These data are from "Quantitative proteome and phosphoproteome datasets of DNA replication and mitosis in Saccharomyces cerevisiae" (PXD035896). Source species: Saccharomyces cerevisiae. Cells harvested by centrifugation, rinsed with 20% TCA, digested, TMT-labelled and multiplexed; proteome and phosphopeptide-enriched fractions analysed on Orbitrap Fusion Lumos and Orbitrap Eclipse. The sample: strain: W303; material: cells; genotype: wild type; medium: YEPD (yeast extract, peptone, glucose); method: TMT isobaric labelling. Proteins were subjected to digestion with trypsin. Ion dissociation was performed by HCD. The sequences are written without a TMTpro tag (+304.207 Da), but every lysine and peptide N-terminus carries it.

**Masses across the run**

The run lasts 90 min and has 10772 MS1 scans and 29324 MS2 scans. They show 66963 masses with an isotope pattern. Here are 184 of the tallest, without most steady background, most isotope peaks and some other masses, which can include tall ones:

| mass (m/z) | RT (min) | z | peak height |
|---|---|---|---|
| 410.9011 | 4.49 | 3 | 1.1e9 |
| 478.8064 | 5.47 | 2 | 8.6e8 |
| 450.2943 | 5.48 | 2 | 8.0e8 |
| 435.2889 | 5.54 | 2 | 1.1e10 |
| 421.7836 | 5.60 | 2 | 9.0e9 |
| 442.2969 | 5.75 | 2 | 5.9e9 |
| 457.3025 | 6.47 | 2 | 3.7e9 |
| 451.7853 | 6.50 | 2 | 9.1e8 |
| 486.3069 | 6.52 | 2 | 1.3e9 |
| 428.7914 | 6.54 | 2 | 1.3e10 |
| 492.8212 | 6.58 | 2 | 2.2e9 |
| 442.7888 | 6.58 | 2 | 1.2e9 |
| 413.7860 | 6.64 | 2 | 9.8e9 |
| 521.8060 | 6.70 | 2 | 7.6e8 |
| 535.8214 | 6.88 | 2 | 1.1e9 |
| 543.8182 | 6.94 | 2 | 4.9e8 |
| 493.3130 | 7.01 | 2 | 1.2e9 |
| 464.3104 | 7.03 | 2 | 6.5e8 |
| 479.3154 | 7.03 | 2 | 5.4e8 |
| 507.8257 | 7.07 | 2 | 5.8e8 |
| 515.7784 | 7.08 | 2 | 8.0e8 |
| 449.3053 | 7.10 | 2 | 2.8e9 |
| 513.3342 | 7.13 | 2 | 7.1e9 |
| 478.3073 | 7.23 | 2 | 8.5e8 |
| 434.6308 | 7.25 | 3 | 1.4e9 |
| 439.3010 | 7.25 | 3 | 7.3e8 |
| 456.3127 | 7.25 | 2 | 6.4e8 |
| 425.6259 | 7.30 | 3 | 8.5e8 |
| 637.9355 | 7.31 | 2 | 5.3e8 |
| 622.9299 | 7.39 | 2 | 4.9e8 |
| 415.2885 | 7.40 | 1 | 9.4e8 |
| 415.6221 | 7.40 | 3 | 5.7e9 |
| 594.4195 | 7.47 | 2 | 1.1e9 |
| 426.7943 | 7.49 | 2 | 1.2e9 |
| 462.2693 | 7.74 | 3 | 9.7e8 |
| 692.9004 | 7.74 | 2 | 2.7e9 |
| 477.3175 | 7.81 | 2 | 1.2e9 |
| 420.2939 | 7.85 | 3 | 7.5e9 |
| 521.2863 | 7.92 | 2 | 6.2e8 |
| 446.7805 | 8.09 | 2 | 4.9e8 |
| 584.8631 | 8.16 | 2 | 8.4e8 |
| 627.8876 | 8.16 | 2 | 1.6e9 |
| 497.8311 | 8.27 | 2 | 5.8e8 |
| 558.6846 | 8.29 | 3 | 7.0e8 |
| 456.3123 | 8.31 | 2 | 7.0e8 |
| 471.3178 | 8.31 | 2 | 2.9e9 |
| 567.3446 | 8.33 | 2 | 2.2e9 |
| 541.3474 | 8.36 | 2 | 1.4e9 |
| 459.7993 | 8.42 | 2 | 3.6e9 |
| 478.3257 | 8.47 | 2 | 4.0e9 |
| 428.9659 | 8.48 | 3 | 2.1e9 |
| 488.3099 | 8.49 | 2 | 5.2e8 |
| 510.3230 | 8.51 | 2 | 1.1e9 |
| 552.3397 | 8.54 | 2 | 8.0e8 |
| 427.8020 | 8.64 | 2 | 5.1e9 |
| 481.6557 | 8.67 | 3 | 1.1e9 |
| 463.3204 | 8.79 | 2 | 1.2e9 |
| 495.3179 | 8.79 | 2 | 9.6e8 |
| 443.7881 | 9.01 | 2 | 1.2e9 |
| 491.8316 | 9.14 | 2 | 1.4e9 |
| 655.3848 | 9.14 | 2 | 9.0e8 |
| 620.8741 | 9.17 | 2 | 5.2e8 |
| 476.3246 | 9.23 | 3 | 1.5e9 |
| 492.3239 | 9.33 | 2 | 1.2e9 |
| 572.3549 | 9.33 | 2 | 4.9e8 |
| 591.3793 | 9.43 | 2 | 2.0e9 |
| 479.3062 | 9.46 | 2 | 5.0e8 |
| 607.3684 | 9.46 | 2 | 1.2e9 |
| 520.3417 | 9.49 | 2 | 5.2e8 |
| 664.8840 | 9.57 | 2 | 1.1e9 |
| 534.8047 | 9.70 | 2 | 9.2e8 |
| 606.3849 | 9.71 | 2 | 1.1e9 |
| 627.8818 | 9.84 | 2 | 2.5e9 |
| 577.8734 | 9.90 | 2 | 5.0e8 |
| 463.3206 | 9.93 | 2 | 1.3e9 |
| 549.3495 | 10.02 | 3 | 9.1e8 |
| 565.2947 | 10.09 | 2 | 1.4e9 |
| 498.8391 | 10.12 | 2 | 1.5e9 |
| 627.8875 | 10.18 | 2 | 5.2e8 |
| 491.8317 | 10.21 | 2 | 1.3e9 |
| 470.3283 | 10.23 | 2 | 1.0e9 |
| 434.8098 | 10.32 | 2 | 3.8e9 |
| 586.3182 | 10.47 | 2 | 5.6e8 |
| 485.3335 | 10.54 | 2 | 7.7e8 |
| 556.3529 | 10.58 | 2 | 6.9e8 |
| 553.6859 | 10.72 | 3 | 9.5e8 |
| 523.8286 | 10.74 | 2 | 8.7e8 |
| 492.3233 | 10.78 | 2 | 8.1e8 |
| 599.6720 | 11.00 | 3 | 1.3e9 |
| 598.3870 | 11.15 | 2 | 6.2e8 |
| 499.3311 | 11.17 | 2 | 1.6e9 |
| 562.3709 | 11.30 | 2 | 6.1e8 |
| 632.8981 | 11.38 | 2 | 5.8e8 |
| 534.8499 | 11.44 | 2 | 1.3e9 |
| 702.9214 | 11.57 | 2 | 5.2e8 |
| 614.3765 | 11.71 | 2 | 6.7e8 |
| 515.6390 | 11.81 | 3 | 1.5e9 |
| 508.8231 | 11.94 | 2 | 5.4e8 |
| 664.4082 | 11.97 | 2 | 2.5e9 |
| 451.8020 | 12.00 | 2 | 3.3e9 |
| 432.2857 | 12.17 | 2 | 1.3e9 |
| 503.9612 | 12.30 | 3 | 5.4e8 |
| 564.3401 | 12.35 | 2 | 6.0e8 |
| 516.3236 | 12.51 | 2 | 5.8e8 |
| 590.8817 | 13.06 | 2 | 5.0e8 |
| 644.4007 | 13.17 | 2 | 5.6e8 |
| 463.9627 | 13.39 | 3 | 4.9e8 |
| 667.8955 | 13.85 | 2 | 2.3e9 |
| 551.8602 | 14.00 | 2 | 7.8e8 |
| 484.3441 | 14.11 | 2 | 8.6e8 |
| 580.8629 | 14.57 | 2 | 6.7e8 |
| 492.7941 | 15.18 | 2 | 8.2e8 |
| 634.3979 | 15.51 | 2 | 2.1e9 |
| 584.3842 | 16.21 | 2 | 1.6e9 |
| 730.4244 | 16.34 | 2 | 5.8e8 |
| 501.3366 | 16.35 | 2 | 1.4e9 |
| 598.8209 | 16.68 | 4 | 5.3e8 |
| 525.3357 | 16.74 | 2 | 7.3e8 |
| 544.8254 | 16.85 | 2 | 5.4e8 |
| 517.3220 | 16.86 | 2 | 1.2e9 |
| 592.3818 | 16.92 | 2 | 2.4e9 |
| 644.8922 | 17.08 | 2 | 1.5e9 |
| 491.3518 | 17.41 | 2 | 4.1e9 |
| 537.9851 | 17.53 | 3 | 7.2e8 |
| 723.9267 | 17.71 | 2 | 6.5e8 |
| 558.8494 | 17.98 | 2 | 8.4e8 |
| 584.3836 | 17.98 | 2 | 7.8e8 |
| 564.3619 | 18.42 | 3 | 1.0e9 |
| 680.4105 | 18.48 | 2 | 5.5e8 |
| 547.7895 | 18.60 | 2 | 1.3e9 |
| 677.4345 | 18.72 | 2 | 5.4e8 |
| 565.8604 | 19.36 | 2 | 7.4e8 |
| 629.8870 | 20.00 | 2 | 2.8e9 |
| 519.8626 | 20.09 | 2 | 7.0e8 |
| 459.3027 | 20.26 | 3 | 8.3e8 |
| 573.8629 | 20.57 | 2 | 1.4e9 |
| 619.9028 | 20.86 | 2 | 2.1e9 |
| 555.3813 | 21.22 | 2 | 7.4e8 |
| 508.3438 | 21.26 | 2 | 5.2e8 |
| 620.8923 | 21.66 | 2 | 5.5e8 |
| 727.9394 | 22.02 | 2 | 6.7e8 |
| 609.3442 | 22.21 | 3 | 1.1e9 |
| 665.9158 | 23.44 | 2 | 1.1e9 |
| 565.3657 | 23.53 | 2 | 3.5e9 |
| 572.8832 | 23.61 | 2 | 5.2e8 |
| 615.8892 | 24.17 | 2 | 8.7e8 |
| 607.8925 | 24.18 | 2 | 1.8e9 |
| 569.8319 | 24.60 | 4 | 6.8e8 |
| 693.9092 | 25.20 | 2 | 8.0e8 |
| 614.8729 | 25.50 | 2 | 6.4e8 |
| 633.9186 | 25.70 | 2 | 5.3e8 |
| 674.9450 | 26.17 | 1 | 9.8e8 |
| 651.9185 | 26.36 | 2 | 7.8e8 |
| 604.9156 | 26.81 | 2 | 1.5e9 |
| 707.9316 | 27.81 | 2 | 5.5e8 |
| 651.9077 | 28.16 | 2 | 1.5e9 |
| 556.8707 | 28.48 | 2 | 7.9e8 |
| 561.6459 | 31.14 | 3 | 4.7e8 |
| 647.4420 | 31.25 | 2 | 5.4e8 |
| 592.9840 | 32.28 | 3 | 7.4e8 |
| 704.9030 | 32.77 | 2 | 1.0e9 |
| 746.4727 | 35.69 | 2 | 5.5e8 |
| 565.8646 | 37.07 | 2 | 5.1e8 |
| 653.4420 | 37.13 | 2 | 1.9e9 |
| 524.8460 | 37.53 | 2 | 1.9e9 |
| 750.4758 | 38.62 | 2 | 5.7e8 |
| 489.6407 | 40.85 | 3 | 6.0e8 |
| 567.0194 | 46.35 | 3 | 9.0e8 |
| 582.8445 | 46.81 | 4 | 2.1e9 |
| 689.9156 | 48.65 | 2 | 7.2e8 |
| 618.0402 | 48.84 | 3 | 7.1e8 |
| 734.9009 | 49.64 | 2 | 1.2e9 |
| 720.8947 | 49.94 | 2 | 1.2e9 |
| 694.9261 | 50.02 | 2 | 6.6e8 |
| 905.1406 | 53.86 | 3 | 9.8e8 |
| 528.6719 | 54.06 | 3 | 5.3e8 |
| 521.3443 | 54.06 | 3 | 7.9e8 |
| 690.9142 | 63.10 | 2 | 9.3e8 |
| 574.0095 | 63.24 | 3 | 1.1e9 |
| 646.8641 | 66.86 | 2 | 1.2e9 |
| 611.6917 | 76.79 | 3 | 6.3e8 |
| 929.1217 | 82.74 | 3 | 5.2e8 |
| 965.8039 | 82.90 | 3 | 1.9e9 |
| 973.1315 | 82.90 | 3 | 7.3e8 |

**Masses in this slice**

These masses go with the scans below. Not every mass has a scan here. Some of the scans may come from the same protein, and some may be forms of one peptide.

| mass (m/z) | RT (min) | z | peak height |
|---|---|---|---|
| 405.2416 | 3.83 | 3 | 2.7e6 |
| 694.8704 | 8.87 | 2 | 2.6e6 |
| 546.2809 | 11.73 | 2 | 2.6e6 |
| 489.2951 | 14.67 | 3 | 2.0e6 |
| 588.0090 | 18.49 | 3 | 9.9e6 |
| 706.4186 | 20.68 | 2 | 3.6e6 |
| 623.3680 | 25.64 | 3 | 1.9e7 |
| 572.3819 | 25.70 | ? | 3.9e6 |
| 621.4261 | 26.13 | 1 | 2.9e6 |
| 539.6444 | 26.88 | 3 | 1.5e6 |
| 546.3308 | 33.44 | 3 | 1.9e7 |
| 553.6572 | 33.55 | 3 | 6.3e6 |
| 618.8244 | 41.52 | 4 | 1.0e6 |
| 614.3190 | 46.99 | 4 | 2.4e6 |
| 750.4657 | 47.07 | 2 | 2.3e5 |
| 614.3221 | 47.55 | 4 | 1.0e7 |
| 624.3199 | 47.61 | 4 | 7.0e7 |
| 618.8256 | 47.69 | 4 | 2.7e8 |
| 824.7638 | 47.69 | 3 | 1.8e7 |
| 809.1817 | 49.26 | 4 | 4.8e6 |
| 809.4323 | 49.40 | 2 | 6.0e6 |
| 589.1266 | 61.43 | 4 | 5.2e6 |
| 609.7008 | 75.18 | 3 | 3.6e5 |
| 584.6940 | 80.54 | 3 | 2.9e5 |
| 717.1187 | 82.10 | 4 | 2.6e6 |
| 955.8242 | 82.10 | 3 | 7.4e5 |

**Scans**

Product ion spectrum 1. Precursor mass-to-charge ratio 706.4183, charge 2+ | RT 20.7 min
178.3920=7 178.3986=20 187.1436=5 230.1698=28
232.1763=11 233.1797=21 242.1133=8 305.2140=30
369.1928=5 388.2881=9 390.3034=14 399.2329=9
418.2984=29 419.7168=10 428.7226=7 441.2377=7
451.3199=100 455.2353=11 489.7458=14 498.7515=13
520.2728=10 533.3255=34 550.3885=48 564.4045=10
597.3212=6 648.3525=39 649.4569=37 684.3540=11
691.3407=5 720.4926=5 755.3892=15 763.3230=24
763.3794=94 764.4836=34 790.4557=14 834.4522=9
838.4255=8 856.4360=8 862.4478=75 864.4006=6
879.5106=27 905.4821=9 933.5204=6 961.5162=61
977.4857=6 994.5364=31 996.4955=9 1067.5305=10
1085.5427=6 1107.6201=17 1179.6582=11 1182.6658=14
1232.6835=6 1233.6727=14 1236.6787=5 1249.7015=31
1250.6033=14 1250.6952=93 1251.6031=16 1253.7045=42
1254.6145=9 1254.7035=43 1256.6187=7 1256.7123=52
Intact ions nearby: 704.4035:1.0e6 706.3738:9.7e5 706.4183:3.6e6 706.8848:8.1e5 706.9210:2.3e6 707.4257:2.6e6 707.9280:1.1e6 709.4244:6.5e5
Proposed peptide: LDDDVVK
Match confidence: 99%
Other candidates: nothing close
Source protein: Glycine--tRNA ligase 1, mitochondrial (GRS1, P38088)
Fragment assignments: 451.3199 (y1+), 550.3885 (y2+), 649.4569 (y3+), 764.4836 (y4+), 879.5106 (y5+), 994.5364 (y6+), 418.2984 (b1+), 533.3255 (b2+), 648.3525 (b3+), 763.3794 (b4+), 862.4478 (b5+), 961.5162 (b6+), 390.3034 (a1+), 834.4522 (a5+), 933.5204 (a6+), 305.2140 (whole tag)

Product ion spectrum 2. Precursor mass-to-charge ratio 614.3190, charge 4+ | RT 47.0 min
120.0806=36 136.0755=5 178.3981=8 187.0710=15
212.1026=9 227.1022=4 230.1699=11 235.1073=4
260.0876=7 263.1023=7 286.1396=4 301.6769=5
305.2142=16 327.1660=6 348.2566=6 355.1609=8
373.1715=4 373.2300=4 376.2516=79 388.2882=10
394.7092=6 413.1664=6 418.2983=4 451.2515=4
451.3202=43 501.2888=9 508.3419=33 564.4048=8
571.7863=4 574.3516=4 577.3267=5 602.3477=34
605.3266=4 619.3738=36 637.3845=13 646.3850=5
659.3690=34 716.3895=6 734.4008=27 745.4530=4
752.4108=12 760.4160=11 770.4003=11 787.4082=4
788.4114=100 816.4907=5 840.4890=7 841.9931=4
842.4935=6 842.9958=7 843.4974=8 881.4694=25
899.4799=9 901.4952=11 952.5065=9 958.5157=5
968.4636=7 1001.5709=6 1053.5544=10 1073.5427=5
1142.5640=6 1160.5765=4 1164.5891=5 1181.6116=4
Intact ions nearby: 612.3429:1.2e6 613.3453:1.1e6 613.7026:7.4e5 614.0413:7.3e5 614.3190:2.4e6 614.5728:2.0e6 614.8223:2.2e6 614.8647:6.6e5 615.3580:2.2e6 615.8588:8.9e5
Proposed peptide: not identified

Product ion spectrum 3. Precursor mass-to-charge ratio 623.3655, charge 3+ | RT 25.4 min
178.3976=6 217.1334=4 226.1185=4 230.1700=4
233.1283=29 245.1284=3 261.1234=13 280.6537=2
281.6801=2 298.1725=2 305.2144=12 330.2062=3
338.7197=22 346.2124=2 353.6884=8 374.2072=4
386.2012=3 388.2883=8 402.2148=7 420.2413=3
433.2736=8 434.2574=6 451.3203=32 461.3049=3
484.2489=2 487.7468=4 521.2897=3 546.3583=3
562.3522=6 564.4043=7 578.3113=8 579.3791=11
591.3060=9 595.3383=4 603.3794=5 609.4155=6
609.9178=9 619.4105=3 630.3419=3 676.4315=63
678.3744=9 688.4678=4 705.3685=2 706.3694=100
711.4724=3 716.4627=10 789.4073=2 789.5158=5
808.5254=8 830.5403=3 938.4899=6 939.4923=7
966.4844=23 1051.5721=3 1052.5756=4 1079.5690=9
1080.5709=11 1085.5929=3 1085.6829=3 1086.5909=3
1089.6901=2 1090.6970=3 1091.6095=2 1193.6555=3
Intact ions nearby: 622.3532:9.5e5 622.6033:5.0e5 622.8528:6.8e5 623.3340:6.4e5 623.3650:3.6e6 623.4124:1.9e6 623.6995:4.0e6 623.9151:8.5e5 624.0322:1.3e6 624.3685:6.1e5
Proposed peptide: ESGQPYIIPQK
Match confidence: 99%
Other candidates: nothing close
Source protein: Pre-mRNA-splicing factor NTC20 (NTC20, P38302)
Fragment assignments: 451.3203 (y1+), 579.3791 (y2+), 676.4315 (y3+), 338.7197 (y3++), 789.5158 (y4+), 434.2574 (b1+), 521.2897 (b2+), 578.3113 (b3+), 706.3694 (b4+), 966.4844 (b6+), 1079.5690 (b7+), 562.3522 (y2-NH3+), 281.6801 (y2-NH3++), 330.2062 (y3-NH3++), 678.3744 (a4+), 938.4899 (a6+), 1051.5721 (a7+), 226.1185 (int(QP)), 233.1283 (int(PY-CO)), 261.1234 (int(PY)), 374.2072 (int(PYI)), 305.2144 (whole tag), 939.4923 (a6+ isotope), 1080.5709 (b7+ isotope)

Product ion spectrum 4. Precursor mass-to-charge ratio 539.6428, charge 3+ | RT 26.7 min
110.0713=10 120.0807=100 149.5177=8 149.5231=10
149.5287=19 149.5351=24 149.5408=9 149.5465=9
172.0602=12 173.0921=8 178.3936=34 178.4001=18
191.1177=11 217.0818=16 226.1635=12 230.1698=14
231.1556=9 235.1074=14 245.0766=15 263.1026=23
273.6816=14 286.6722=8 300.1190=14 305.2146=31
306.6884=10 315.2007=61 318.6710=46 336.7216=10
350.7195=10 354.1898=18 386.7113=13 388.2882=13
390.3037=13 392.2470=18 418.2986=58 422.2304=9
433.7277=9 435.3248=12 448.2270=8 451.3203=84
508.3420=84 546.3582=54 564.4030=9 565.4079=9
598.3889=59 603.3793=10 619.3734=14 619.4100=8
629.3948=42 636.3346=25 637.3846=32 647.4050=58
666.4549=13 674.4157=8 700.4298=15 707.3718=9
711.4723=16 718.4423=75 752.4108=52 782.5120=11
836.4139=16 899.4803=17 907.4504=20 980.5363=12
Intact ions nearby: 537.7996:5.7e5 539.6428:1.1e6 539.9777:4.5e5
Proposed peptide: LQTAFDEGK
Match confidence: 99%
Other candidates: nothing close
Source protein: Eukaryotic translation initiation factor 5A-1 (HYP2, P23301)
Fragment assignments: 451.3203 (y1+), 226.1635 (y1++), 508.3420 (y2+), 637.3846 (y3+), 752.4108 (y4+), 899.4803 (y5+), 418.2986 (b1+), 546.3582 (b2+), 647.4050 (b3+), 718.4423 (b4+), 980.5363 (b6+), 619.3734 (y3-H2O+), 629.3948 (b3-H2O+), 700.4298 (b4-H2O+), 390.3037 (a1+), 619.4100 (a3+), 173.0921 (int(TA)), 217.0818 (int(DE-CO)), 235.1074 (int(FD-CO)), 245.0766 (int(DE)), 263.1026 (int(FD)), 120.0807 (immonium F), 305.2146 (whole tag)

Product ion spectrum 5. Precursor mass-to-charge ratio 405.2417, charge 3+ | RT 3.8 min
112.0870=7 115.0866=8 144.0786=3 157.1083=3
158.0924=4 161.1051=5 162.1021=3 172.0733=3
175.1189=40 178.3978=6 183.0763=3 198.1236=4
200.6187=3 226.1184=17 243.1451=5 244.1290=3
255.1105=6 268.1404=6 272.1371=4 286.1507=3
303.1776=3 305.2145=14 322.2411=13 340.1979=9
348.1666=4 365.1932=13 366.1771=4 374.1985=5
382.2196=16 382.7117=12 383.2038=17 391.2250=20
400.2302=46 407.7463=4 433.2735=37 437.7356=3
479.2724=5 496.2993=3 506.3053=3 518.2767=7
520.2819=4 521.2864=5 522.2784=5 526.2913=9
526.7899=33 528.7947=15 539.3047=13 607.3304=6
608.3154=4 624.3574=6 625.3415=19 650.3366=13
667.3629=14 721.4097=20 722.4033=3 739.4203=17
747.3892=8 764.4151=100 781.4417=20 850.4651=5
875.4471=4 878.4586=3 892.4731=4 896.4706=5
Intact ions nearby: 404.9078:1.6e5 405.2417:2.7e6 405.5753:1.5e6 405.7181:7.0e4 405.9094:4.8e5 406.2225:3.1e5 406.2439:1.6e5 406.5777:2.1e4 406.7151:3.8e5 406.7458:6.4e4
Proposed peptide: QPQRPQR
Match confidence: 65%
Other candidates: nothing close
Source protein: Heat shock protein 42 (HSP42, Q12329), if the peptide is right
Fragment assignments: 175.1189 (y1+), 303.1776 (y2+), 400.2302 (y3+), 200.6187 (y3++), 781.4417 (y6+), 391.2250 (y6++), 433.2735 (b1+), 407.7463 (b4++), 157.1083 (y1-H2O+), 158.0924 (y1-NH3+), 286.1507 (y2-NH3+), 382.2196 (y3-H2O+), 383.2038 (y3-NH3+), 539.3047 (y4-NH3+), 667.3629 (y5-NH3+), 764.4151 (y6-NH3+), 382.7117 (y6-NH3++), 198.1236 (int(PQ-CO)), 226.1184 (int(PQ)), 479.2724 (int(PQRP)), 607.3304 (int(PQRPQ)), 112.0870 (immonium R-NH3), 305.2145 (whole tag)

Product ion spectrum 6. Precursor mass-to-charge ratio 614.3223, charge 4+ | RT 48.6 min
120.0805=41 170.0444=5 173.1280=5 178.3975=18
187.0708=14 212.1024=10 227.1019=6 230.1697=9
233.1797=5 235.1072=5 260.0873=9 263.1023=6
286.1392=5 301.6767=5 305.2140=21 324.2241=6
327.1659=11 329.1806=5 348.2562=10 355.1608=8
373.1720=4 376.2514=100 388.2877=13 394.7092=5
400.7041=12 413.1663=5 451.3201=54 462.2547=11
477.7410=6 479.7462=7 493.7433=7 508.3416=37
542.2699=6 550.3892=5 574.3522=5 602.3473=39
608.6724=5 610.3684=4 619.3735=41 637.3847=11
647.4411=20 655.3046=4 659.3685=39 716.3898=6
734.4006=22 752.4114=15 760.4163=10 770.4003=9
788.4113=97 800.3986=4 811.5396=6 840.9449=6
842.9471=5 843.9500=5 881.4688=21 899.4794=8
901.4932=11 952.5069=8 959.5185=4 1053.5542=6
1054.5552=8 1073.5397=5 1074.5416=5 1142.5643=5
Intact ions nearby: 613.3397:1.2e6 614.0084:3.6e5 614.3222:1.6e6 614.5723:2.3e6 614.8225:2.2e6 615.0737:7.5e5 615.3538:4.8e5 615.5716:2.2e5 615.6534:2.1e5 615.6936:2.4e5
Proposed peptide: no peptide assigned

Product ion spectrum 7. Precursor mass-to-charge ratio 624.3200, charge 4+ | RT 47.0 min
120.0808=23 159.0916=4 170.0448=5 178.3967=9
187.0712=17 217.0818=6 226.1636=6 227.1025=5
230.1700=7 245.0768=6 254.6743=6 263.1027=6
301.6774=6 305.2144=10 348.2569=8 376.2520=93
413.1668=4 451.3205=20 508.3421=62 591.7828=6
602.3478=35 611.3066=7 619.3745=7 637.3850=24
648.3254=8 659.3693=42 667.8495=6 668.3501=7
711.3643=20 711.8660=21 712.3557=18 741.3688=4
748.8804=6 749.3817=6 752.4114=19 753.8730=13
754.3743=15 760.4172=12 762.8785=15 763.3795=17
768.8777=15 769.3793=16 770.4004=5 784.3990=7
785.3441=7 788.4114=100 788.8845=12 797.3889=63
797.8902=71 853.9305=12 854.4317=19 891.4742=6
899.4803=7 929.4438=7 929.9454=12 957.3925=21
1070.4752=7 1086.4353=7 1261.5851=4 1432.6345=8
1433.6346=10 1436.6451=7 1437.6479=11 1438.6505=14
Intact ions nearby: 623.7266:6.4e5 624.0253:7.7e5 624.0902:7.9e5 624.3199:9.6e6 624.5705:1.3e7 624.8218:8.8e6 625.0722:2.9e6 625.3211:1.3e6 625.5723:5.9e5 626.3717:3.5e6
Proposed peptide: not identified

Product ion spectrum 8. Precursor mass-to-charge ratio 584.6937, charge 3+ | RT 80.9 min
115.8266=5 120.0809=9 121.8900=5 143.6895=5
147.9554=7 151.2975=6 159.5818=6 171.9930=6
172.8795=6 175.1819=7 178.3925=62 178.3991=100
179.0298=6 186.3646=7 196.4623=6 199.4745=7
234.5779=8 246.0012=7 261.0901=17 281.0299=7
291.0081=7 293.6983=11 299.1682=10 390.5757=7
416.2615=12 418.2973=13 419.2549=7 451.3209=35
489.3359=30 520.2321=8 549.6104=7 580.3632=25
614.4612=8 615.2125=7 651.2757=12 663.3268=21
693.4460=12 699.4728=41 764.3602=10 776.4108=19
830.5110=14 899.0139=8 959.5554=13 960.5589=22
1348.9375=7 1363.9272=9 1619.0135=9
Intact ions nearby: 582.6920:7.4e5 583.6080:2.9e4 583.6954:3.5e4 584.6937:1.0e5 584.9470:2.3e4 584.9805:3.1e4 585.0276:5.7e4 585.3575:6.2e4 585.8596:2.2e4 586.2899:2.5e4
Proposed peptide: LAPIMEVLEK picked at isotope +1
Match confidence: 99%
Other candidates: nothing close
Source protein: Pre-mRNA-splicing factor NTC20 (NTC20, P38302)
Fragment assignments: 451.3209 (y1+), 580.3632 (y2+), 693.4460 (y3+), 418.2973 (b1+), 489.3359 (b2+), 699.4728 (b4+), 830.5110 (b5+), 959.5554 (b6+), 960.5589 (b6+ isotope)

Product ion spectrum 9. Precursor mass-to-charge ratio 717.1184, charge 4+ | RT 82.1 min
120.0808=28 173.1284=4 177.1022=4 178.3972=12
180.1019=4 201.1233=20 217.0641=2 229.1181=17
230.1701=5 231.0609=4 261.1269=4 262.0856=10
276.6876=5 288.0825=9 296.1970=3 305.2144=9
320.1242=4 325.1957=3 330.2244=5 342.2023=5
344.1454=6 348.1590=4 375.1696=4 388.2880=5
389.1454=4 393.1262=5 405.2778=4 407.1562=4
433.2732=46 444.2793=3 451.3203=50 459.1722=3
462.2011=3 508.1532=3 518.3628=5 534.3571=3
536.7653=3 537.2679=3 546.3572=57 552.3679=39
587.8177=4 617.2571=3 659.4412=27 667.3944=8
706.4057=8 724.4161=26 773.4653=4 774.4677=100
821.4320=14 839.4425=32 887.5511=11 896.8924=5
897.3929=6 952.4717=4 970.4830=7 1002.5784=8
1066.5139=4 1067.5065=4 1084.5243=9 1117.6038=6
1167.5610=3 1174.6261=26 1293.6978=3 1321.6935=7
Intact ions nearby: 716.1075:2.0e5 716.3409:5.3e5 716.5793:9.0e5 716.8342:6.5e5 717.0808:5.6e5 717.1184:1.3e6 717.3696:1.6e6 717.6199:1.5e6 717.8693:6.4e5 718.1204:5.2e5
Proposed peptide: QLLDIDDGFLSLM(ox)NMDGDTK
Match confidence: 99%
Other candidates: nothing close
Source protein: Eukaryotic translation initiation factor 5A-1 (HYP2, P23301)
Fragment assignments: 451.3203 (y1+), 552.3679 (y2+), 276.6876 (y2++), 667.3944 (y3+), 724.4161 (y4+), 839.4425 (y5+), 970.4830 (y6+), 1084.5243 (y7+), 433.2732 (b1+), 546.3572 (b2+), 659.4412 (b3+), 774.4677 (b4+), 887.5511 (b5+), 1002.5784 (b6+), 1117.6038 (b7+), 1174.6261 (b8+), 1321.6935 (b9+), 534.3571 (y2-H2O+), 325.1957 (y3-H2O++), 706.4057 (y4-H2O+), 821.4320 (y5-H2O+), 952.4717 (y6-H2O+), 1066.5139 (y7-H2O+), 1067.5065 (y7-NH3+), 1167.5610 (y8-CH4SO+), 405.2778 (a1+), 518.3628 (a2+), 1293.6978 (a9+), 173.1284 (int(LS-CO)), 201.1233 (int(LS)), 229.1181 (int(LD)), 231.0609 (int(DD)), 261.1269 (int(LM(ox))), 262.0856 (int(M(ox)N)), 288.0825 (int(DDG)), 320.1242 (int(DGF)), 342.2023 (int(LLD)), 344.1454 (int(DID)), 348.1590 (int(SLM(ox))), 375.1696 (int(LM(ox)N)), 393.1262 (int(M(ox)NM)), 459.1722 (int(DIDD)), 462.2011 (int(SLM(ox)N)), 508.1532 (int(M(ox)NMD)), 120.0808 (immonium F), 305.2144 (whole tag)

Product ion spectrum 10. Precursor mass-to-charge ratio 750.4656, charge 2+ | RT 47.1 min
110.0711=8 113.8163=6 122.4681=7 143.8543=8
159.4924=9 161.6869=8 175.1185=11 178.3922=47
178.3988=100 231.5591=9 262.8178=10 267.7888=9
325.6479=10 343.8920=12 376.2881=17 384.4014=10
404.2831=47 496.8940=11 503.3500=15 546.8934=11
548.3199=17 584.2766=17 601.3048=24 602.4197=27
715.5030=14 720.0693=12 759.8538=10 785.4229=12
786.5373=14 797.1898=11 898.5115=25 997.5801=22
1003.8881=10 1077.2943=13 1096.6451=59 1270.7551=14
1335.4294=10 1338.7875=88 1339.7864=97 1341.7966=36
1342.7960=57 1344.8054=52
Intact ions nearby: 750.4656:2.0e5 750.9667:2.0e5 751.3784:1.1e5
Proposed peptide: VVVLALPGANSR
Match confidence: 99%
Other candidates: nothing close
Source protein: Heat shock protein 42 (HSP42, Q12329)
Fragment assignments: 175.1185 (y1+), 601.3048 (y6+), 785.4229 (y8+), 898.5115 (y9+), 997.5801 (y10+), 1096.6451 (y11+), 404.2831 (b1+), 503.3500 (b2+), 602.4197 (b3+), 715.5030 (b4+), 786.5373 (b5+), 584.2766 (y6-NH3+), 376.2881 (a1+)

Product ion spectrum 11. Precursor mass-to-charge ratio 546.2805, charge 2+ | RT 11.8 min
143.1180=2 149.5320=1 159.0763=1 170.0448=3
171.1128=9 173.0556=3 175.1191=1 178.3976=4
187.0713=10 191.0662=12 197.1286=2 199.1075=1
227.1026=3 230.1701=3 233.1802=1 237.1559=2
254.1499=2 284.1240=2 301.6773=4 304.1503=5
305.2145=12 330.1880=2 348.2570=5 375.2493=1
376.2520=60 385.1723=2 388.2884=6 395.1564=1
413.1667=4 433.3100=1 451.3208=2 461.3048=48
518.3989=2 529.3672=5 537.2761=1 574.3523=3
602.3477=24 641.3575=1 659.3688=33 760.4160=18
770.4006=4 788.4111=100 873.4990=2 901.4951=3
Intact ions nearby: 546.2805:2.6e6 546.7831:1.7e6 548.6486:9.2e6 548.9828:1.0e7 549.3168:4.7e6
Proposed peptide: APEGELGD
Match confidence: 98%
Other candidates: nothing close
Source protein: Eukaryotic translation initiation factor 5A-1 (HYP2, P23301) (or a close relative)
Fragment assignments: 191.0662 (y2+), 304.1503 (y3+), 376.2520 (b1+), 602.3477 (b3+), 659.3688 (b4+), 788.4111 (b5+), 901.4951 (b6+), 173.0556 (y2-H2O+), 641.3575 (b4-H2O+), 770.4006 (b5-H2O+), 348.2570 (a1+), 574.3523 (a3+), 760.4160 (a5+), 873.4990 (a6+), 537.2761 (precursor-H2O++), 143.1180 (int(LG-CO)), 159.0763 (int(EG-CO)), 171.1128 (int(LG)), 187.0713 (int(EG)), 199.1075 (int(PE-CO)), 227.1026 (int(PE)), 284.1240 (int(PEG)), 413.1667 (int(PEGE)), 305.2145 (whole tag)

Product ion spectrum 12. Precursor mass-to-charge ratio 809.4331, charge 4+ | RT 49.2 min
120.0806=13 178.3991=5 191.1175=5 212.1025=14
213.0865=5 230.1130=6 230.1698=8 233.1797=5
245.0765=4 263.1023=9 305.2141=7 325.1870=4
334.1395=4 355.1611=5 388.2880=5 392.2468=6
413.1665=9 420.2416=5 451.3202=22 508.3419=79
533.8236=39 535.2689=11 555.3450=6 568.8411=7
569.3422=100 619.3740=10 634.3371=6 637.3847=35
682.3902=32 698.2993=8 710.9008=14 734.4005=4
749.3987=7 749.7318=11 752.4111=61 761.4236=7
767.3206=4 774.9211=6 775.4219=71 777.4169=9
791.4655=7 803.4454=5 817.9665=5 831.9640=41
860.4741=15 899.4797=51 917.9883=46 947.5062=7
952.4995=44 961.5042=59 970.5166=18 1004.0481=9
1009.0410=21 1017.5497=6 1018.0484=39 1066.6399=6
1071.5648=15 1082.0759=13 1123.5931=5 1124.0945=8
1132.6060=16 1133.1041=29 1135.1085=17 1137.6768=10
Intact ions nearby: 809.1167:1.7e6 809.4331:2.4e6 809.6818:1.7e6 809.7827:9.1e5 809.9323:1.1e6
Proposed peptide: DDVKAPEGELGDSLQTAFDEGK picked at isotope +1
Match confidence: 99%
Other candidates: nothing close
Source protein: Eukaryotic translation initiation factor 5A-1 (HYP2, P23301)
Fragment assignments: 451.3202 (y1+), 508.3419 (y2+), 637.3847 (y3+), 752.4111 (y4+), 899.4797 (y5+), 970.5166 (y6+), 1071.5648 (y7+), 420.2416 (b1+), 535.2689 (b2+), 634.3371 (b3+), 1066.6399 (b4+), 533.8236 (b4++), 1137.6768 (b5+), 569.3422 (b5++), 682.3902 (b7++), 710.9008 (b8++), 775.4219 (b9++), 831.9640 (b10++), 860.4741 (b11++), 917.9883 (b12++), 961.5042 (b13++), 1018.0484 (b14++), 1082.0759 (b15++), 1132.6060 (b16++), 619.3740 (y3-H2O+), 734.4005 (y4-H2O+), 952.4995 (y6-H2O+), 1009.0410 (b14-H2O++), 1123.5931 (b16-H2O++), 1124.0945 (b16-NH3++), 392.2468 (a1+), 212.1025 (int(QT-H2O)), 230.1130 (int(QT)), 245.0765 (int(DE)), 263.1023 (int(FD)), 334.1395 (int(AFD)), 355.1611 (int(APEG)), 413.1665 (int(PEGE)), 120.0806 (immonium F), 305.2141 (whole tag), 1133.1041 (b16++ isotope)

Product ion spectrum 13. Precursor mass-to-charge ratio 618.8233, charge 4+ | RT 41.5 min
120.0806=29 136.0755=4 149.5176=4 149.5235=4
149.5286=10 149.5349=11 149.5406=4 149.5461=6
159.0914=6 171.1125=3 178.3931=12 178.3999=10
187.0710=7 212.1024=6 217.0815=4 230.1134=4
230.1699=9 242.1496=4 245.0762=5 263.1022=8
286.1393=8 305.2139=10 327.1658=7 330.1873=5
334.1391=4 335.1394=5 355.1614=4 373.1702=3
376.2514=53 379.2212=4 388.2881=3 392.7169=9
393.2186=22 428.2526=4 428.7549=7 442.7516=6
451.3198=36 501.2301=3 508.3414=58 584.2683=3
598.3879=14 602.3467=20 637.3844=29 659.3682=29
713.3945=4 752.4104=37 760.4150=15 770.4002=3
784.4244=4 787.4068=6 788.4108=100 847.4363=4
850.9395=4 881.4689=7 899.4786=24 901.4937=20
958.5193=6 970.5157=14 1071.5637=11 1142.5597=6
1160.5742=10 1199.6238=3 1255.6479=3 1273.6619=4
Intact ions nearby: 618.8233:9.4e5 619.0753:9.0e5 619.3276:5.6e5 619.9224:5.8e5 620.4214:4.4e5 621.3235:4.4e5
Compared with scan 4, the neutral mass is about 855.36 Da heavier. Shared peaks include that scan's y1+, y2+, y3+, y4+ and y5+. Moved by the same mass: scan 4's b1+ to 1273.6619 (b10+ here).
Proposed peptide: APEGELGDSLQTAFDEGK
Match confidence: 99%
Other candidates: nothing close
Source protein: Eukaryotic translation initiation factor 5A-1 (HYP2, P23301)
Fragment assignments: 451.3198 (y1+), 508.3414 (y2+), 637.3844 (y3+), 752.4104 (y4+), 899.4786 (y5+), 970.5157 (y6+), 1071.5637 (y7+), 1199.6238 (y8+), 376.2514 (b1+), 602.3467 (b3+), 659.3682 (b4+), 788.4108 (b5+), 901.4937 (b6+), 958.5193 (b7+), 1160.5742 (b9+), 1273.6619 (b10+), 881.4689 (y5-H2O+), 770.4002 (b5-H2O+), 1142.5597 (b9-H2O+), 1255.6479 (b10-H2O+), 760.4150 (a5+), 171.1125 (int(LG)), 187.0710 (int(EG)), 212.1024 (int(QT-H2O)), 217.0815 (int(DE-CO)), 230.1134 (int(QT)), 242.1496 (int(LQ)), 245.0762 (int(DE)), 263.1022 (int(FD)), 286.1393 (int(LGD)), 334.1391 (int(AFD)), 373.1702 (int(LGDS)), 120.0806 (immonium F), 305.2139 (whole tag)

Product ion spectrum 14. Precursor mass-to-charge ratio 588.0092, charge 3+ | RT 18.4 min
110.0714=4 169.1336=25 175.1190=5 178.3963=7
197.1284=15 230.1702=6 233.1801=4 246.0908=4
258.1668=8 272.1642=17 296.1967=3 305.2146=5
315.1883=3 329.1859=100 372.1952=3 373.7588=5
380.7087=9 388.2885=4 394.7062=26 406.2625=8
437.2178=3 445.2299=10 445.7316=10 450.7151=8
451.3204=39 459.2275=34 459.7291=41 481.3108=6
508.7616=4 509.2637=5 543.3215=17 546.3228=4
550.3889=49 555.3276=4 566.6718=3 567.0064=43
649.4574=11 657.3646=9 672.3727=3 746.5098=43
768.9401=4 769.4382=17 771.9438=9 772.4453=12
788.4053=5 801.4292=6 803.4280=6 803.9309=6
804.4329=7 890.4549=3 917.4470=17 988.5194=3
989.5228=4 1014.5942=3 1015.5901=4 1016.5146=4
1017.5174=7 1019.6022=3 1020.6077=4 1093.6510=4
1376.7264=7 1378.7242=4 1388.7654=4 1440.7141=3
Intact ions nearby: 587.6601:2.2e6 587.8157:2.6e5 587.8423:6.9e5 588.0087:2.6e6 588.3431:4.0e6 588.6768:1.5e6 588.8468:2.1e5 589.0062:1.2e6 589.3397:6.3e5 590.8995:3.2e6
Proposed peptide: THNMEVPVVK
Match confidence: 99%
Other candidates: nothing close
Source protein: Eukaryotic translation initiation factor 5A-1 (HYP2, P23301)
Fragment assignments: 451.3204 (y1+), 550.3889 (y2+), 649.4574 (y3+), 746.5098 (y4+), 373.7588 (y4++), 406.2625 (b1+), 543.3215 (b2+), 272.1642 (b2++), 657.3646 (b3+), 329.1859 (b3++), 788.4053 (b4+), 394.7062 (b4++), 917.4470 (b5+), 459.2275 (b5++), 1016.5146 (b6+), 508.7616 (b6++), 450.7151 (b5-NH3++), 988.5194 (a6+), 169.1336 (int(VP-CO)), 197.1284 (int(VP)), 246.0908 (int(NM)), 296.1967 (int(VPV)), 110.0714 (immonium H), 305.2146 (whole tag), 989.5228 (a6+ isotope)

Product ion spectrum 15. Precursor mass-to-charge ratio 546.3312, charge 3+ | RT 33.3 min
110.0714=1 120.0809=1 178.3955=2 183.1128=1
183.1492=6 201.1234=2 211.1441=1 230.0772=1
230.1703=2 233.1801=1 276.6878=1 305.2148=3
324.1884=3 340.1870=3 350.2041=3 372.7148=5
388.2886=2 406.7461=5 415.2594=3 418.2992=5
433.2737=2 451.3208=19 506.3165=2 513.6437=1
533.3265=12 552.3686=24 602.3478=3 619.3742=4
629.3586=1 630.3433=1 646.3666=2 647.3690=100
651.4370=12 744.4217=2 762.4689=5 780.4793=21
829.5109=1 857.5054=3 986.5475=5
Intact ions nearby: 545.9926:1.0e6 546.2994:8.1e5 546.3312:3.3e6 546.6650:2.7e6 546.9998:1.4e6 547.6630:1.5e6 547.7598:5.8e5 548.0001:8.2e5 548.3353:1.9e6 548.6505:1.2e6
Proposed peptide: LDNPIEVTK
Match confidence: 99%
Other candidates: nothing close
Source protein: Glycine--tRNA ligase 1, mitochondrial (GRS1, P38088)
Fragment assignments: 451.3208 (y1+), 552.3686 (y2+), 276.6878 (y2++), 651.4370 (y3+), 780.4793 (y4+), 418.2992 (b1+), 533.3265 (b2+), 647.3690 (b3+), 744.4217 (b4+), 857.5054 (b5+), 986.5475 (b6+), 762.4689 (y4-H2O+), 629.3586 (b3-H2O+), 630.3433 (b3-NH3+), 619.3742 (a3+), 829.5109 (a5+), 183.1128 (int(VT-H2O)), 183.1492 (int(PI-CO)), 201.1234 (int(VT)), 211.1441 (int(PI)), 230.0772 (int(DN)), 340.1870 (int(PIE)), 305.2148 (whole tag)

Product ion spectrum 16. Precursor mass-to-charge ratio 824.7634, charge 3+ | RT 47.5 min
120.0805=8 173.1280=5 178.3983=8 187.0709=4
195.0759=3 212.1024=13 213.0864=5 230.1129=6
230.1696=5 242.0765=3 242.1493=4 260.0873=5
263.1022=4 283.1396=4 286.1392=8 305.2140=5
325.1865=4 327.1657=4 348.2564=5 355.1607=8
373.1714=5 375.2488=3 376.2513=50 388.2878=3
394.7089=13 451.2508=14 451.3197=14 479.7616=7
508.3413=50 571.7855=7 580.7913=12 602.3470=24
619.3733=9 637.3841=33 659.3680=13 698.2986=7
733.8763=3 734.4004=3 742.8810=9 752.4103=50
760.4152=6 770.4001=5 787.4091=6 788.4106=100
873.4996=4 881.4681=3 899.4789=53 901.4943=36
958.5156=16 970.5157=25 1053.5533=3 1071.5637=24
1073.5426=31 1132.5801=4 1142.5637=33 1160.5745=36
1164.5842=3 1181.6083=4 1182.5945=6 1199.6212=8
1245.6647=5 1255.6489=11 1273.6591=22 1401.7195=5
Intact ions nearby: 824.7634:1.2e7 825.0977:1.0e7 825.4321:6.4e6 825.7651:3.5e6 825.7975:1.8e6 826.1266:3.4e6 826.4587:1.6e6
Same neutral mass as scan 13, in a different charge state, but 6 min later. Recurring here: scan 13's y1+, y2+, y3+, y4+, y5+, y6+, y7+ and y8+.
Proposed peptide: APEGELGDSLQTAFDEGK
Match confidence: 99%
Other candidates: nothing close
Source protein: Eukaryotic translation initiation factor 5A-1 (HYP2, P23301)
Fragment assignments: 451.3197 (y1+), 508.3413 (y2+), 637.3841 (y3+), 752.4103 (y4+), 899.4789 (y5+), 970.5157 (y6+), 1071.5637 (y7+), 1199.6212 (y8+), 376.2513 (b1+), 602.3470 (b3+), 659.3680 (b4+), 788.4106 (b5+), 901.4943 (b6+), 958.5156 (b7+), 1073.5426 (b8+), 1160.5745 (b9+), 1273.6591 (b10+), 1401.7195 (b11+), 619.3733 (y3-H2O+), 734.4004 (y4-H2O+), 881.4681 (y5-H2O+), 1053.5533 (y7-H2O+), 1181.6083 (y8-H2O+), 1182.5945 (y8-NH3+), 770.4001 (b5-H2O+), 1142.5637 (b9-H2O+), 1255.6489 (b10-H2O+), 348.2564 (a1+), 760.4152 (a5+), 873.4996 (a6+), 1132.5801 (a9+), 1245.6647 (a10+), 187.0709 (int(EG)), 212.1024 (int(QT-H2O)), 230.1129 (int(QT)), 242.0765 (int(GDS-H2O)), 242.1493 (int(LQ)), 260.0873 (int(GDS)), 263.1022 (int(FD)), 286.1392 (int(LGD)), 373.1714 (int(LGDS)), 120.0805 (immonium F), 305.2140 (whole tag)

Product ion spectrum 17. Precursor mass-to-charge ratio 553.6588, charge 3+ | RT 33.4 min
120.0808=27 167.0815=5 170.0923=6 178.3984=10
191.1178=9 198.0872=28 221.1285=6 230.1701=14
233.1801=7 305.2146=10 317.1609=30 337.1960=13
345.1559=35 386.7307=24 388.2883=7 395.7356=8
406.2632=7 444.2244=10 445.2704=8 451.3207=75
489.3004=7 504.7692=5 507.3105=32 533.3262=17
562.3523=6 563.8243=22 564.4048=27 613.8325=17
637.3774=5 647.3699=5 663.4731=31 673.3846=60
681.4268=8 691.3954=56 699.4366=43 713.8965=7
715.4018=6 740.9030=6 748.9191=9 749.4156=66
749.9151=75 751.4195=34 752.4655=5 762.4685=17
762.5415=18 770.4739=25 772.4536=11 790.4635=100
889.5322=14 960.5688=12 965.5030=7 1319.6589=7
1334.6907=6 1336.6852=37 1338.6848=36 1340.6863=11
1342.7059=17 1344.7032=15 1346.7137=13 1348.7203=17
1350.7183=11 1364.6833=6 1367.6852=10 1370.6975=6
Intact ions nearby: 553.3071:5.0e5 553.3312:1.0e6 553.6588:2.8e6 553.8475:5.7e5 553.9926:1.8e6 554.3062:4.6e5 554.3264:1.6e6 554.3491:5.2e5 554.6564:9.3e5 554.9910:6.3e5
Proposed peptide: TREWSMIK
Match confidence: 50%
Other candidates: nothing close
Fragment assignments: 451.3207 (y1+), 564.4048 (y2+), 406.2632 (b1+), 305.2146 (whole tag)

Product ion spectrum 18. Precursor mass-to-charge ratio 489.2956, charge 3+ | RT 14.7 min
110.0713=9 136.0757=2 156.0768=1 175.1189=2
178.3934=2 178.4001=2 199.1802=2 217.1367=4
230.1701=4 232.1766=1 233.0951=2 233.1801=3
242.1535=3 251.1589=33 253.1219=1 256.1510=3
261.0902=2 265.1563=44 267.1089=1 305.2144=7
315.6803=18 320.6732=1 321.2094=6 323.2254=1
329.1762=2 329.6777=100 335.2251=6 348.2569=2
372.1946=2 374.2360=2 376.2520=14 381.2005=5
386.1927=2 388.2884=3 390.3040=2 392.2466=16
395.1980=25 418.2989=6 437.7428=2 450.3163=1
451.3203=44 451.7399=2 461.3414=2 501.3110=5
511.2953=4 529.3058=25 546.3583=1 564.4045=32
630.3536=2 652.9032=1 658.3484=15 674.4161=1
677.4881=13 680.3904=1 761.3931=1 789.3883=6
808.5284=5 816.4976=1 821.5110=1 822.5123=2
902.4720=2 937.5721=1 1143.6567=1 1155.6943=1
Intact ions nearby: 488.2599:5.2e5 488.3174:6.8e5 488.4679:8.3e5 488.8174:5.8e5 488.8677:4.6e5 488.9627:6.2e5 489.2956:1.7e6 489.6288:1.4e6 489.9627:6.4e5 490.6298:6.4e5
Proposed peptide: SHEMLIK
Match confidence: 99%
Other candidates: nothing close
Source protein: Heat shock protein 42 (HSP42, Q12329)
Fragment assignments: 451.3203 (y1+), 564.4045 (y2+), 677.4881 (y3+), 808.5284 (y4+), 937.5721 (y5+), 392.2466 (b1+), 529.3058 (b2+), 265.1563 (b2++), 658.3484 (b3+), 329.6777 (b3++), 789.3883 (b4+), 395.1980 (b4++), 902.4720 (b5+), 451.7399 (b5++), 511.2953 (b2-H2O+), 256.1510 (b2-H2O++), 320.6732 (b3-H2O++), 386.1927 (b4-H2O++), 501.3110 (a2+), 630.3536 (a3+), 761.3931 (a4+), 233.0951 (int(EM-CO)), 261.0902 (int(EM)), 267.1089 (int(HE)), 110.0713 (immonium H), 305.2144 (whole tag)

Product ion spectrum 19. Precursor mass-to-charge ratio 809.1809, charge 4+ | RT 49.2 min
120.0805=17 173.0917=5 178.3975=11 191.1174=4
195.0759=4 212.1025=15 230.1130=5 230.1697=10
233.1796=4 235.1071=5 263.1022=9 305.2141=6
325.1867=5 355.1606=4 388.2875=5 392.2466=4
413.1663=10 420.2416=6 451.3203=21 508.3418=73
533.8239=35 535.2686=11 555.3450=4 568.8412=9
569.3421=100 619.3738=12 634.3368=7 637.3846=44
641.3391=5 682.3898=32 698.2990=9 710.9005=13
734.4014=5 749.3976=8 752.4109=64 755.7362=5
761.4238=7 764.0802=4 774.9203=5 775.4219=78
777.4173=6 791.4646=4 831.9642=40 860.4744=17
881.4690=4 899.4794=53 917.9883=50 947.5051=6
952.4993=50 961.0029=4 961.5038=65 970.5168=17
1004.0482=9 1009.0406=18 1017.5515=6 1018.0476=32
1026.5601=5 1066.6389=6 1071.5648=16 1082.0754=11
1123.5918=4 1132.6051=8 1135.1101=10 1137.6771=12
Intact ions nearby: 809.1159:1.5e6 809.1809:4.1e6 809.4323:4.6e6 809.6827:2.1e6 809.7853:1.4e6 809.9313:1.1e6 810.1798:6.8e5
Compared with scan 16, this peptide measures about 761.43 Da heavier. The peaks in common include that scan's y1+, y2+, y3+, y4+, y5+, y6+ and y7+. Moved by the same mass: scan 16's b1+ to 1137.6771 (b5+ here).
Proposed peptide: DDVKAPEGELGDSLQTAFDEGK
Match confidence: 99%
Other candidates: nothing close
Source protein: Eukaryotic translation initiation factor 5A-1 (HYP2, P23301)
Fragment assignments: 451.3203 (y1+), 508.3418 (y2+), 637.3846 (y3+), 752.4109 (y4+), 899.4794 (y5+), 970.5168 (y6+), 1071.5648 (y7+), 420.2416 (b1+), 535.2686 (b2+), 634.3368 (b3+), 1066.6389 (b4+), 533.8239 (b4++), 1137.6771 (b5+), 569.3421 (b5++), 682.3898 (b7++), 710.9005 (b8++), 775.4219 (b9++), 831.9642 (b10++), 860.4744 (b11++), 917.9883 (b12++), 961.5038 (b13++), 1018.0476 (b14++), 1082.0754 (b15++), 1132.6051 (b16++), 619.3738 (y3-H2O+), 734.4014 (y4-H2O+), 881.4690 (y5-H2O+), 952.4993 (y6-H2O+), 1009.0406 (b14-H2O++), 1123.5918 (b16-H2O++), 392.2466 (a1+), 173.0917 (int(TA)), 212.1025 (int(QT-H2O)), 230.1130 (int(QT)), 235.1071 (int(FD-CO)), 263.1022 (int(FD)), 355.1606 (int(APEG)), 413.1663 (int(PEGE)), 120.0805 (immonium F), 305.2141 (whole tag)

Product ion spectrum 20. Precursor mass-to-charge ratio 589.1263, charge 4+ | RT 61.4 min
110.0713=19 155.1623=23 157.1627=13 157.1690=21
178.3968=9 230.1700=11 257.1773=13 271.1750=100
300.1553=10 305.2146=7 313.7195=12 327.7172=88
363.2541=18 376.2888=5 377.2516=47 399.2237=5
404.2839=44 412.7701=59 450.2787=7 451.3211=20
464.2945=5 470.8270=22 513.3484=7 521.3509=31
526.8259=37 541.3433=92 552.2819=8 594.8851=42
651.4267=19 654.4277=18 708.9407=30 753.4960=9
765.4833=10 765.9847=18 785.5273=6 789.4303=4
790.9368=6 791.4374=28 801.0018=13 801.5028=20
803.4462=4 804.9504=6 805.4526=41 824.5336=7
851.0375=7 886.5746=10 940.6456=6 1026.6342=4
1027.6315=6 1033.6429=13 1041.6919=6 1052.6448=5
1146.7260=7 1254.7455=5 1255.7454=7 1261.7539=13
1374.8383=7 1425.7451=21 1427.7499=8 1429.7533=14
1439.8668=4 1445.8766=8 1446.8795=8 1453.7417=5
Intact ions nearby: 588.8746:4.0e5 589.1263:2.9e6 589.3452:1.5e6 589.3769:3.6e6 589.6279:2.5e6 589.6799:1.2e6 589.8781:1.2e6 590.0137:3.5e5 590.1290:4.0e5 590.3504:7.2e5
Proposed peptide: VHLVAIDIFTGKK
Match confidence: 99%
Other candidates: nothing close
Source protein: Eukaryotic translation initiation factor 5A-1 (HYP2, P23301)
Fragment assignments: 451.3211 (y1+), 940.6456 (y3+), 470.8270 (y3++), 1041.6919 (y4+), 521.3509 (y4++), 594.8851 (y5++), 651.4267 (y6++), 708.9407 (y7++), 765.4833 (y8++), 801.0018 (y9++), 404.2839 (b1+), 541.3433 (b2+), 271.1750 (b2++), 654.4277 (b3+), 327.7172 (b3++), 753.4960 (b4+), 377.2516 (b4++), 824.5336 (b5+), 412.7701 (b5++), 1052.6448 (b7+), 526.8259 (b7++), 376.2888 (a1+), 513.3484 (a2+), 300.1553 (int(AID)), 399.2237 (int(VAID)), 110.0713 (immonium H), 305.2146 (whole tag), 765.9847 (y8++ isotope), 801.5028 (y9++ isotope)

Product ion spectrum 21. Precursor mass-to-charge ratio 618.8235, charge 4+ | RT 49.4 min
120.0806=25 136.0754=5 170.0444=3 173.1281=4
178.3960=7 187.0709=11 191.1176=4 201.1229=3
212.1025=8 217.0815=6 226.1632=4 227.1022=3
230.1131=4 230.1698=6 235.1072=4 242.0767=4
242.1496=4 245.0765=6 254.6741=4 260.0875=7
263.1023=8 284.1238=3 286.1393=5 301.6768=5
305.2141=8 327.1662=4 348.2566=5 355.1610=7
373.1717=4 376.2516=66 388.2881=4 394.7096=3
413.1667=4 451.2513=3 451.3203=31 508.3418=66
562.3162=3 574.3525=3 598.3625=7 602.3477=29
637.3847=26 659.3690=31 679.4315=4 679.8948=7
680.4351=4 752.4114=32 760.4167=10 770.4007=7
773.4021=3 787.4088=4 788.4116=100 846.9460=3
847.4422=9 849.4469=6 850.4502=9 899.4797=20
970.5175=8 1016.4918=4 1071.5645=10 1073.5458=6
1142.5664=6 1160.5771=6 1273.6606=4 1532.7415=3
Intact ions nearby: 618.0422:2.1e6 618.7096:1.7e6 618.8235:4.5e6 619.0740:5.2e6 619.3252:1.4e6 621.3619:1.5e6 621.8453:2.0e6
Same precursor as scan 13, but 8 min later. Recurring here: scan 13's b10+, y1+, y2+, y3+, y4+, y5+, y6+ and y7+.
Proposed peptide: APEGELGDSLQTAFDEGK
Match confidence: 99%
Other candidates: nothing close
Source protein: Eukaryotic translation initiation factor 5A-1 (HYP2, P23301)
Fragment assignments: 451.3203 (y1+), 226.1632 (y1++), 508.3418 (y2+), 254.6741 (y2++), 637.3847 (y3+), 752.4114 (y4+), 899.4797 (y5+), 970.5175 (y6+), 1071.5645 (y7+), 376.2516 (b1+), 602.3477 (b3+), 659.3690 (b4+), 788.4116 (b5+), 1073.5458 (b8+), 1160.5771 (b9+), 1273.6606 (b10+), 770.4007 (b5-H2O+), 1142.5664 (b9-H2O+), 348.2566 (a1+), 574.3525 (a3+), 760.4167 (a5+), 173.1281 (int(SL-CO)), 187.0709 (int(EG)), 201.1229 (int(SL)), 212.1025 (int(QT-H2O)), 217.0815 (int(DE-CO)), 227.1022 (int(PE)), 230.1131 (int(QT)), 235.1072 (int(FD-CO)), 242.0767 (int(GDS-H2O)), 242.1496 (int(LQ)), 245.0765 (int(DE)), 260.0875 (int(GDS)), 263.1023 (int(FD)), 284.1238 (int(PEG)), 286.1393 (int(LGD)), 373.1717 (int(LGDS)), 413.1667 (int(PEGE)), 120.0806 (immonium F), 305.2141 (whole tag)

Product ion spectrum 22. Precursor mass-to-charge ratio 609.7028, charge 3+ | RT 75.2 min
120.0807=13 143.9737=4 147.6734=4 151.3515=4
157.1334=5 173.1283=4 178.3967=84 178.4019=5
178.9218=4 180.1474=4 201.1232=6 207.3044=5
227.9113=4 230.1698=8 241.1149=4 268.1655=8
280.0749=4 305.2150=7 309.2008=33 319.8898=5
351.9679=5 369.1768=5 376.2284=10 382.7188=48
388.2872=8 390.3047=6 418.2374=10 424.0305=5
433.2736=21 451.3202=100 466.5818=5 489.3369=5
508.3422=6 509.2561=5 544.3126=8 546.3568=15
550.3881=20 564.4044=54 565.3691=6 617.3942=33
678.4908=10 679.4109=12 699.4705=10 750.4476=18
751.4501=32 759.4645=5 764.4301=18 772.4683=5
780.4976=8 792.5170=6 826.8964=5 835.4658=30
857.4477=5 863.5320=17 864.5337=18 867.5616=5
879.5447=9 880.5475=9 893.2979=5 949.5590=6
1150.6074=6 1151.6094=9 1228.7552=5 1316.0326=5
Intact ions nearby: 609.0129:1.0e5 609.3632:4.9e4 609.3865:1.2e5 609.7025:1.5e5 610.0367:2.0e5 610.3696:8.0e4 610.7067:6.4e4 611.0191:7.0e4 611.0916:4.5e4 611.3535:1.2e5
Proposed peptide: QIAM(ox)ALSDILK
Match confidence: 99%
Other candidates: nothing close
Source protein: GTP cyclohydrolase 1 (FOL2, P51601)
Fragment assignments: 451.3202 (y1+), 564.4044 (y2+), 792.5170 (y4+), 879.5447 (y5+), 433.2736 (b1+), 546.3568 (b2+), 617.3942 (b3+), 764.4301 (b4+), 835.4658 (b5+), 1150.6074 (b8+), 305.2150 (whole tag), 880.5475 (y5+ isotope)

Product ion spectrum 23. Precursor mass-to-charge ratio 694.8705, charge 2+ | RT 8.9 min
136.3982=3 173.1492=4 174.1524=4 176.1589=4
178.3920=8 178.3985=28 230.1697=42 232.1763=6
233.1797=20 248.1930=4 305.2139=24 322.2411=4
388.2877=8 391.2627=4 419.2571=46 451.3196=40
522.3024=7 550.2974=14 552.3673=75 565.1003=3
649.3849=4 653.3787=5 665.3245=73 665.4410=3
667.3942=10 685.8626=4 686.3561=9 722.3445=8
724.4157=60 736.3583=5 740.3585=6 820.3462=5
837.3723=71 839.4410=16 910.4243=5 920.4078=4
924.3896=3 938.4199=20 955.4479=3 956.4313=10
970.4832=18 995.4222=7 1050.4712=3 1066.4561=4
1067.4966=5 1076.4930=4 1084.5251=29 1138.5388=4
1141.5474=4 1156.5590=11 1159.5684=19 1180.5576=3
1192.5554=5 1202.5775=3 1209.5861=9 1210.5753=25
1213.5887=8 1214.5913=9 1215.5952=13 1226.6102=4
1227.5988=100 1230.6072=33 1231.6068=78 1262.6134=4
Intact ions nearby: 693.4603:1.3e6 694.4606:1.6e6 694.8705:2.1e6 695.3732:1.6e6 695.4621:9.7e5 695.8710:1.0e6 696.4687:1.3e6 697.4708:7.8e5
Relative to scan 9, this peptide measures about 1476.72 Da lighter. Shared peaks include that scan's y1+, y2+, y3+, y4+, y5+ and y6+.
Proposed peptide: NMDGDTK
Match confidence: 99%
Other candidates: nothing close
Source protein: Eukaryotic translation initiation factor 5A-1 (HYP2, P23301)
Fragment assignments: 451.3196 (y1+), 552.3673 (y2+), 667.3942 (y3+), 724.4157 (y4+), 839.4410 (y5+), 970.4832 (y6+), 419.2571 (b1+), 550.2974 (b2+), 665.3245 (b3+), 722.3445 (b4+), 837.3723 (b5+), 938.4199 (b6+), 649.3849 (y3-H2O+), 820.3462 (b5-NH3+), 920.4078 (b6-H2O+), 391.2627 (a1+), 522.3024 (a2+), 910.4243 (a6+), 685.8626 (precursor-H2O++), 686.3561 (precursor-NH3++), 305.2139 (whole tag)

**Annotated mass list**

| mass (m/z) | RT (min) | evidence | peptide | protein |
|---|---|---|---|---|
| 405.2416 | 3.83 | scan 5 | QPQRPQR (uncertain) | HSP42, if the peptide is right |
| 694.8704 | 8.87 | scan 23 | NMDGDTK | HYP2 |
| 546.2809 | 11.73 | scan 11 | APEGELGD | HYP2 (or a close relative) |
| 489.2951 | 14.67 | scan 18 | SHEMLIK | HSP42 |
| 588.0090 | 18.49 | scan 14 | THNMEVPVVK | HYP2 |
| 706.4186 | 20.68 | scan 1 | LDDDVVK | GRS1 |
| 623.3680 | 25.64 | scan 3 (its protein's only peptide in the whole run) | ESGQPYIIPQK | NTC20 (rests on one peptide) |
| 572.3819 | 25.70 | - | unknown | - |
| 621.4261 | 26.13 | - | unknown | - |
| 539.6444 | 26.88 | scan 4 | LQTAFDEGK | HYP2 |
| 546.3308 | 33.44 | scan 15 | LDNPIEVTK | GRS1 |
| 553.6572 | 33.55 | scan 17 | TREWSMIK (uncertain) | - |
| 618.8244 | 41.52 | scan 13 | APEGELGDSLQTAFDEGK | HYP2 |
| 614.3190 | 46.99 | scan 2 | unknown | - |
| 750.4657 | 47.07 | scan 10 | VVVLALPGANSR | HSP42 |
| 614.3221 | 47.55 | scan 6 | unknown | - |
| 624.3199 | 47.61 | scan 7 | unknown | - |
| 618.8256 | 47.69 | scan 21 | APEGELGDSLQTAFDEGK | HYP2 |
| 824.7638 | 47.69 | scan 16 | APEGELGDSLQTAFDEGK | HYP2 |
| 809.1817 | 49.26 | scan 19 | DDVKAPEGELGDSLQTAFDEGK | HYP2 |
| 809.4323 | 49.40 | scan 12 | DDVKAPEGELGDSLQTAFDEGK picked at isotope +1 | HYP2 |
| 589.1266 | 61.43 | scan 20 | VHLVAIDIFTGKK | HYP2 |
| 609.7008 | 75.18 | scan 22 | QIAM(ox)ALSDILK | FOL2 |
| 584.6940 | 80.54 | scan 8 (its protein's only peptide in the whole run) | LAPIMEVLEK picked at isotope +1 | NTC20 (rests on one peptide) |
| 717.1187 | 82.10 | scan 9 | QLLDIDDGFLSLM(ox)NMDGDTK | HYP2 |
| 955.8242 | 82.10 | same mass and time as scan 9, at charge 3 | QLLDIDDGFLSLM(ox)NMDGDTK | HYP2 |

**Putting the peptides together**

- Scans 1 and 15: 2 peptides of Glycine--tRNA ligase 1, mitochondrial (GRS1, P38088). These scans cover residues 183-189 and 439-447 of its 690 residues.
- Scans 3 and 8: 2 peptides of Pre-mRNA-splicing factor NTC20 (NTC20, P38302). These scans cover residues 75-85 and 105-114 of its 140 residues.
- Scans 4, 9, 11, 12, 13, 14, 16, 19, 20, 21 and 23: 8 peptides of Eukaryotic translation initiation factor 5A-1 (HYP2, P23301). These scans cover residues 57-69, 77-86 and 91-132 of its 157 residues. 1 of the peptides could also come from a close relative.
- Scans 10 and 18: 2 peptides of Heat shock protein 42 (HSP42, Q12329). These scans cover residues 256-267 and 277-283 of its 375 residues. Scan 5 may belong here too.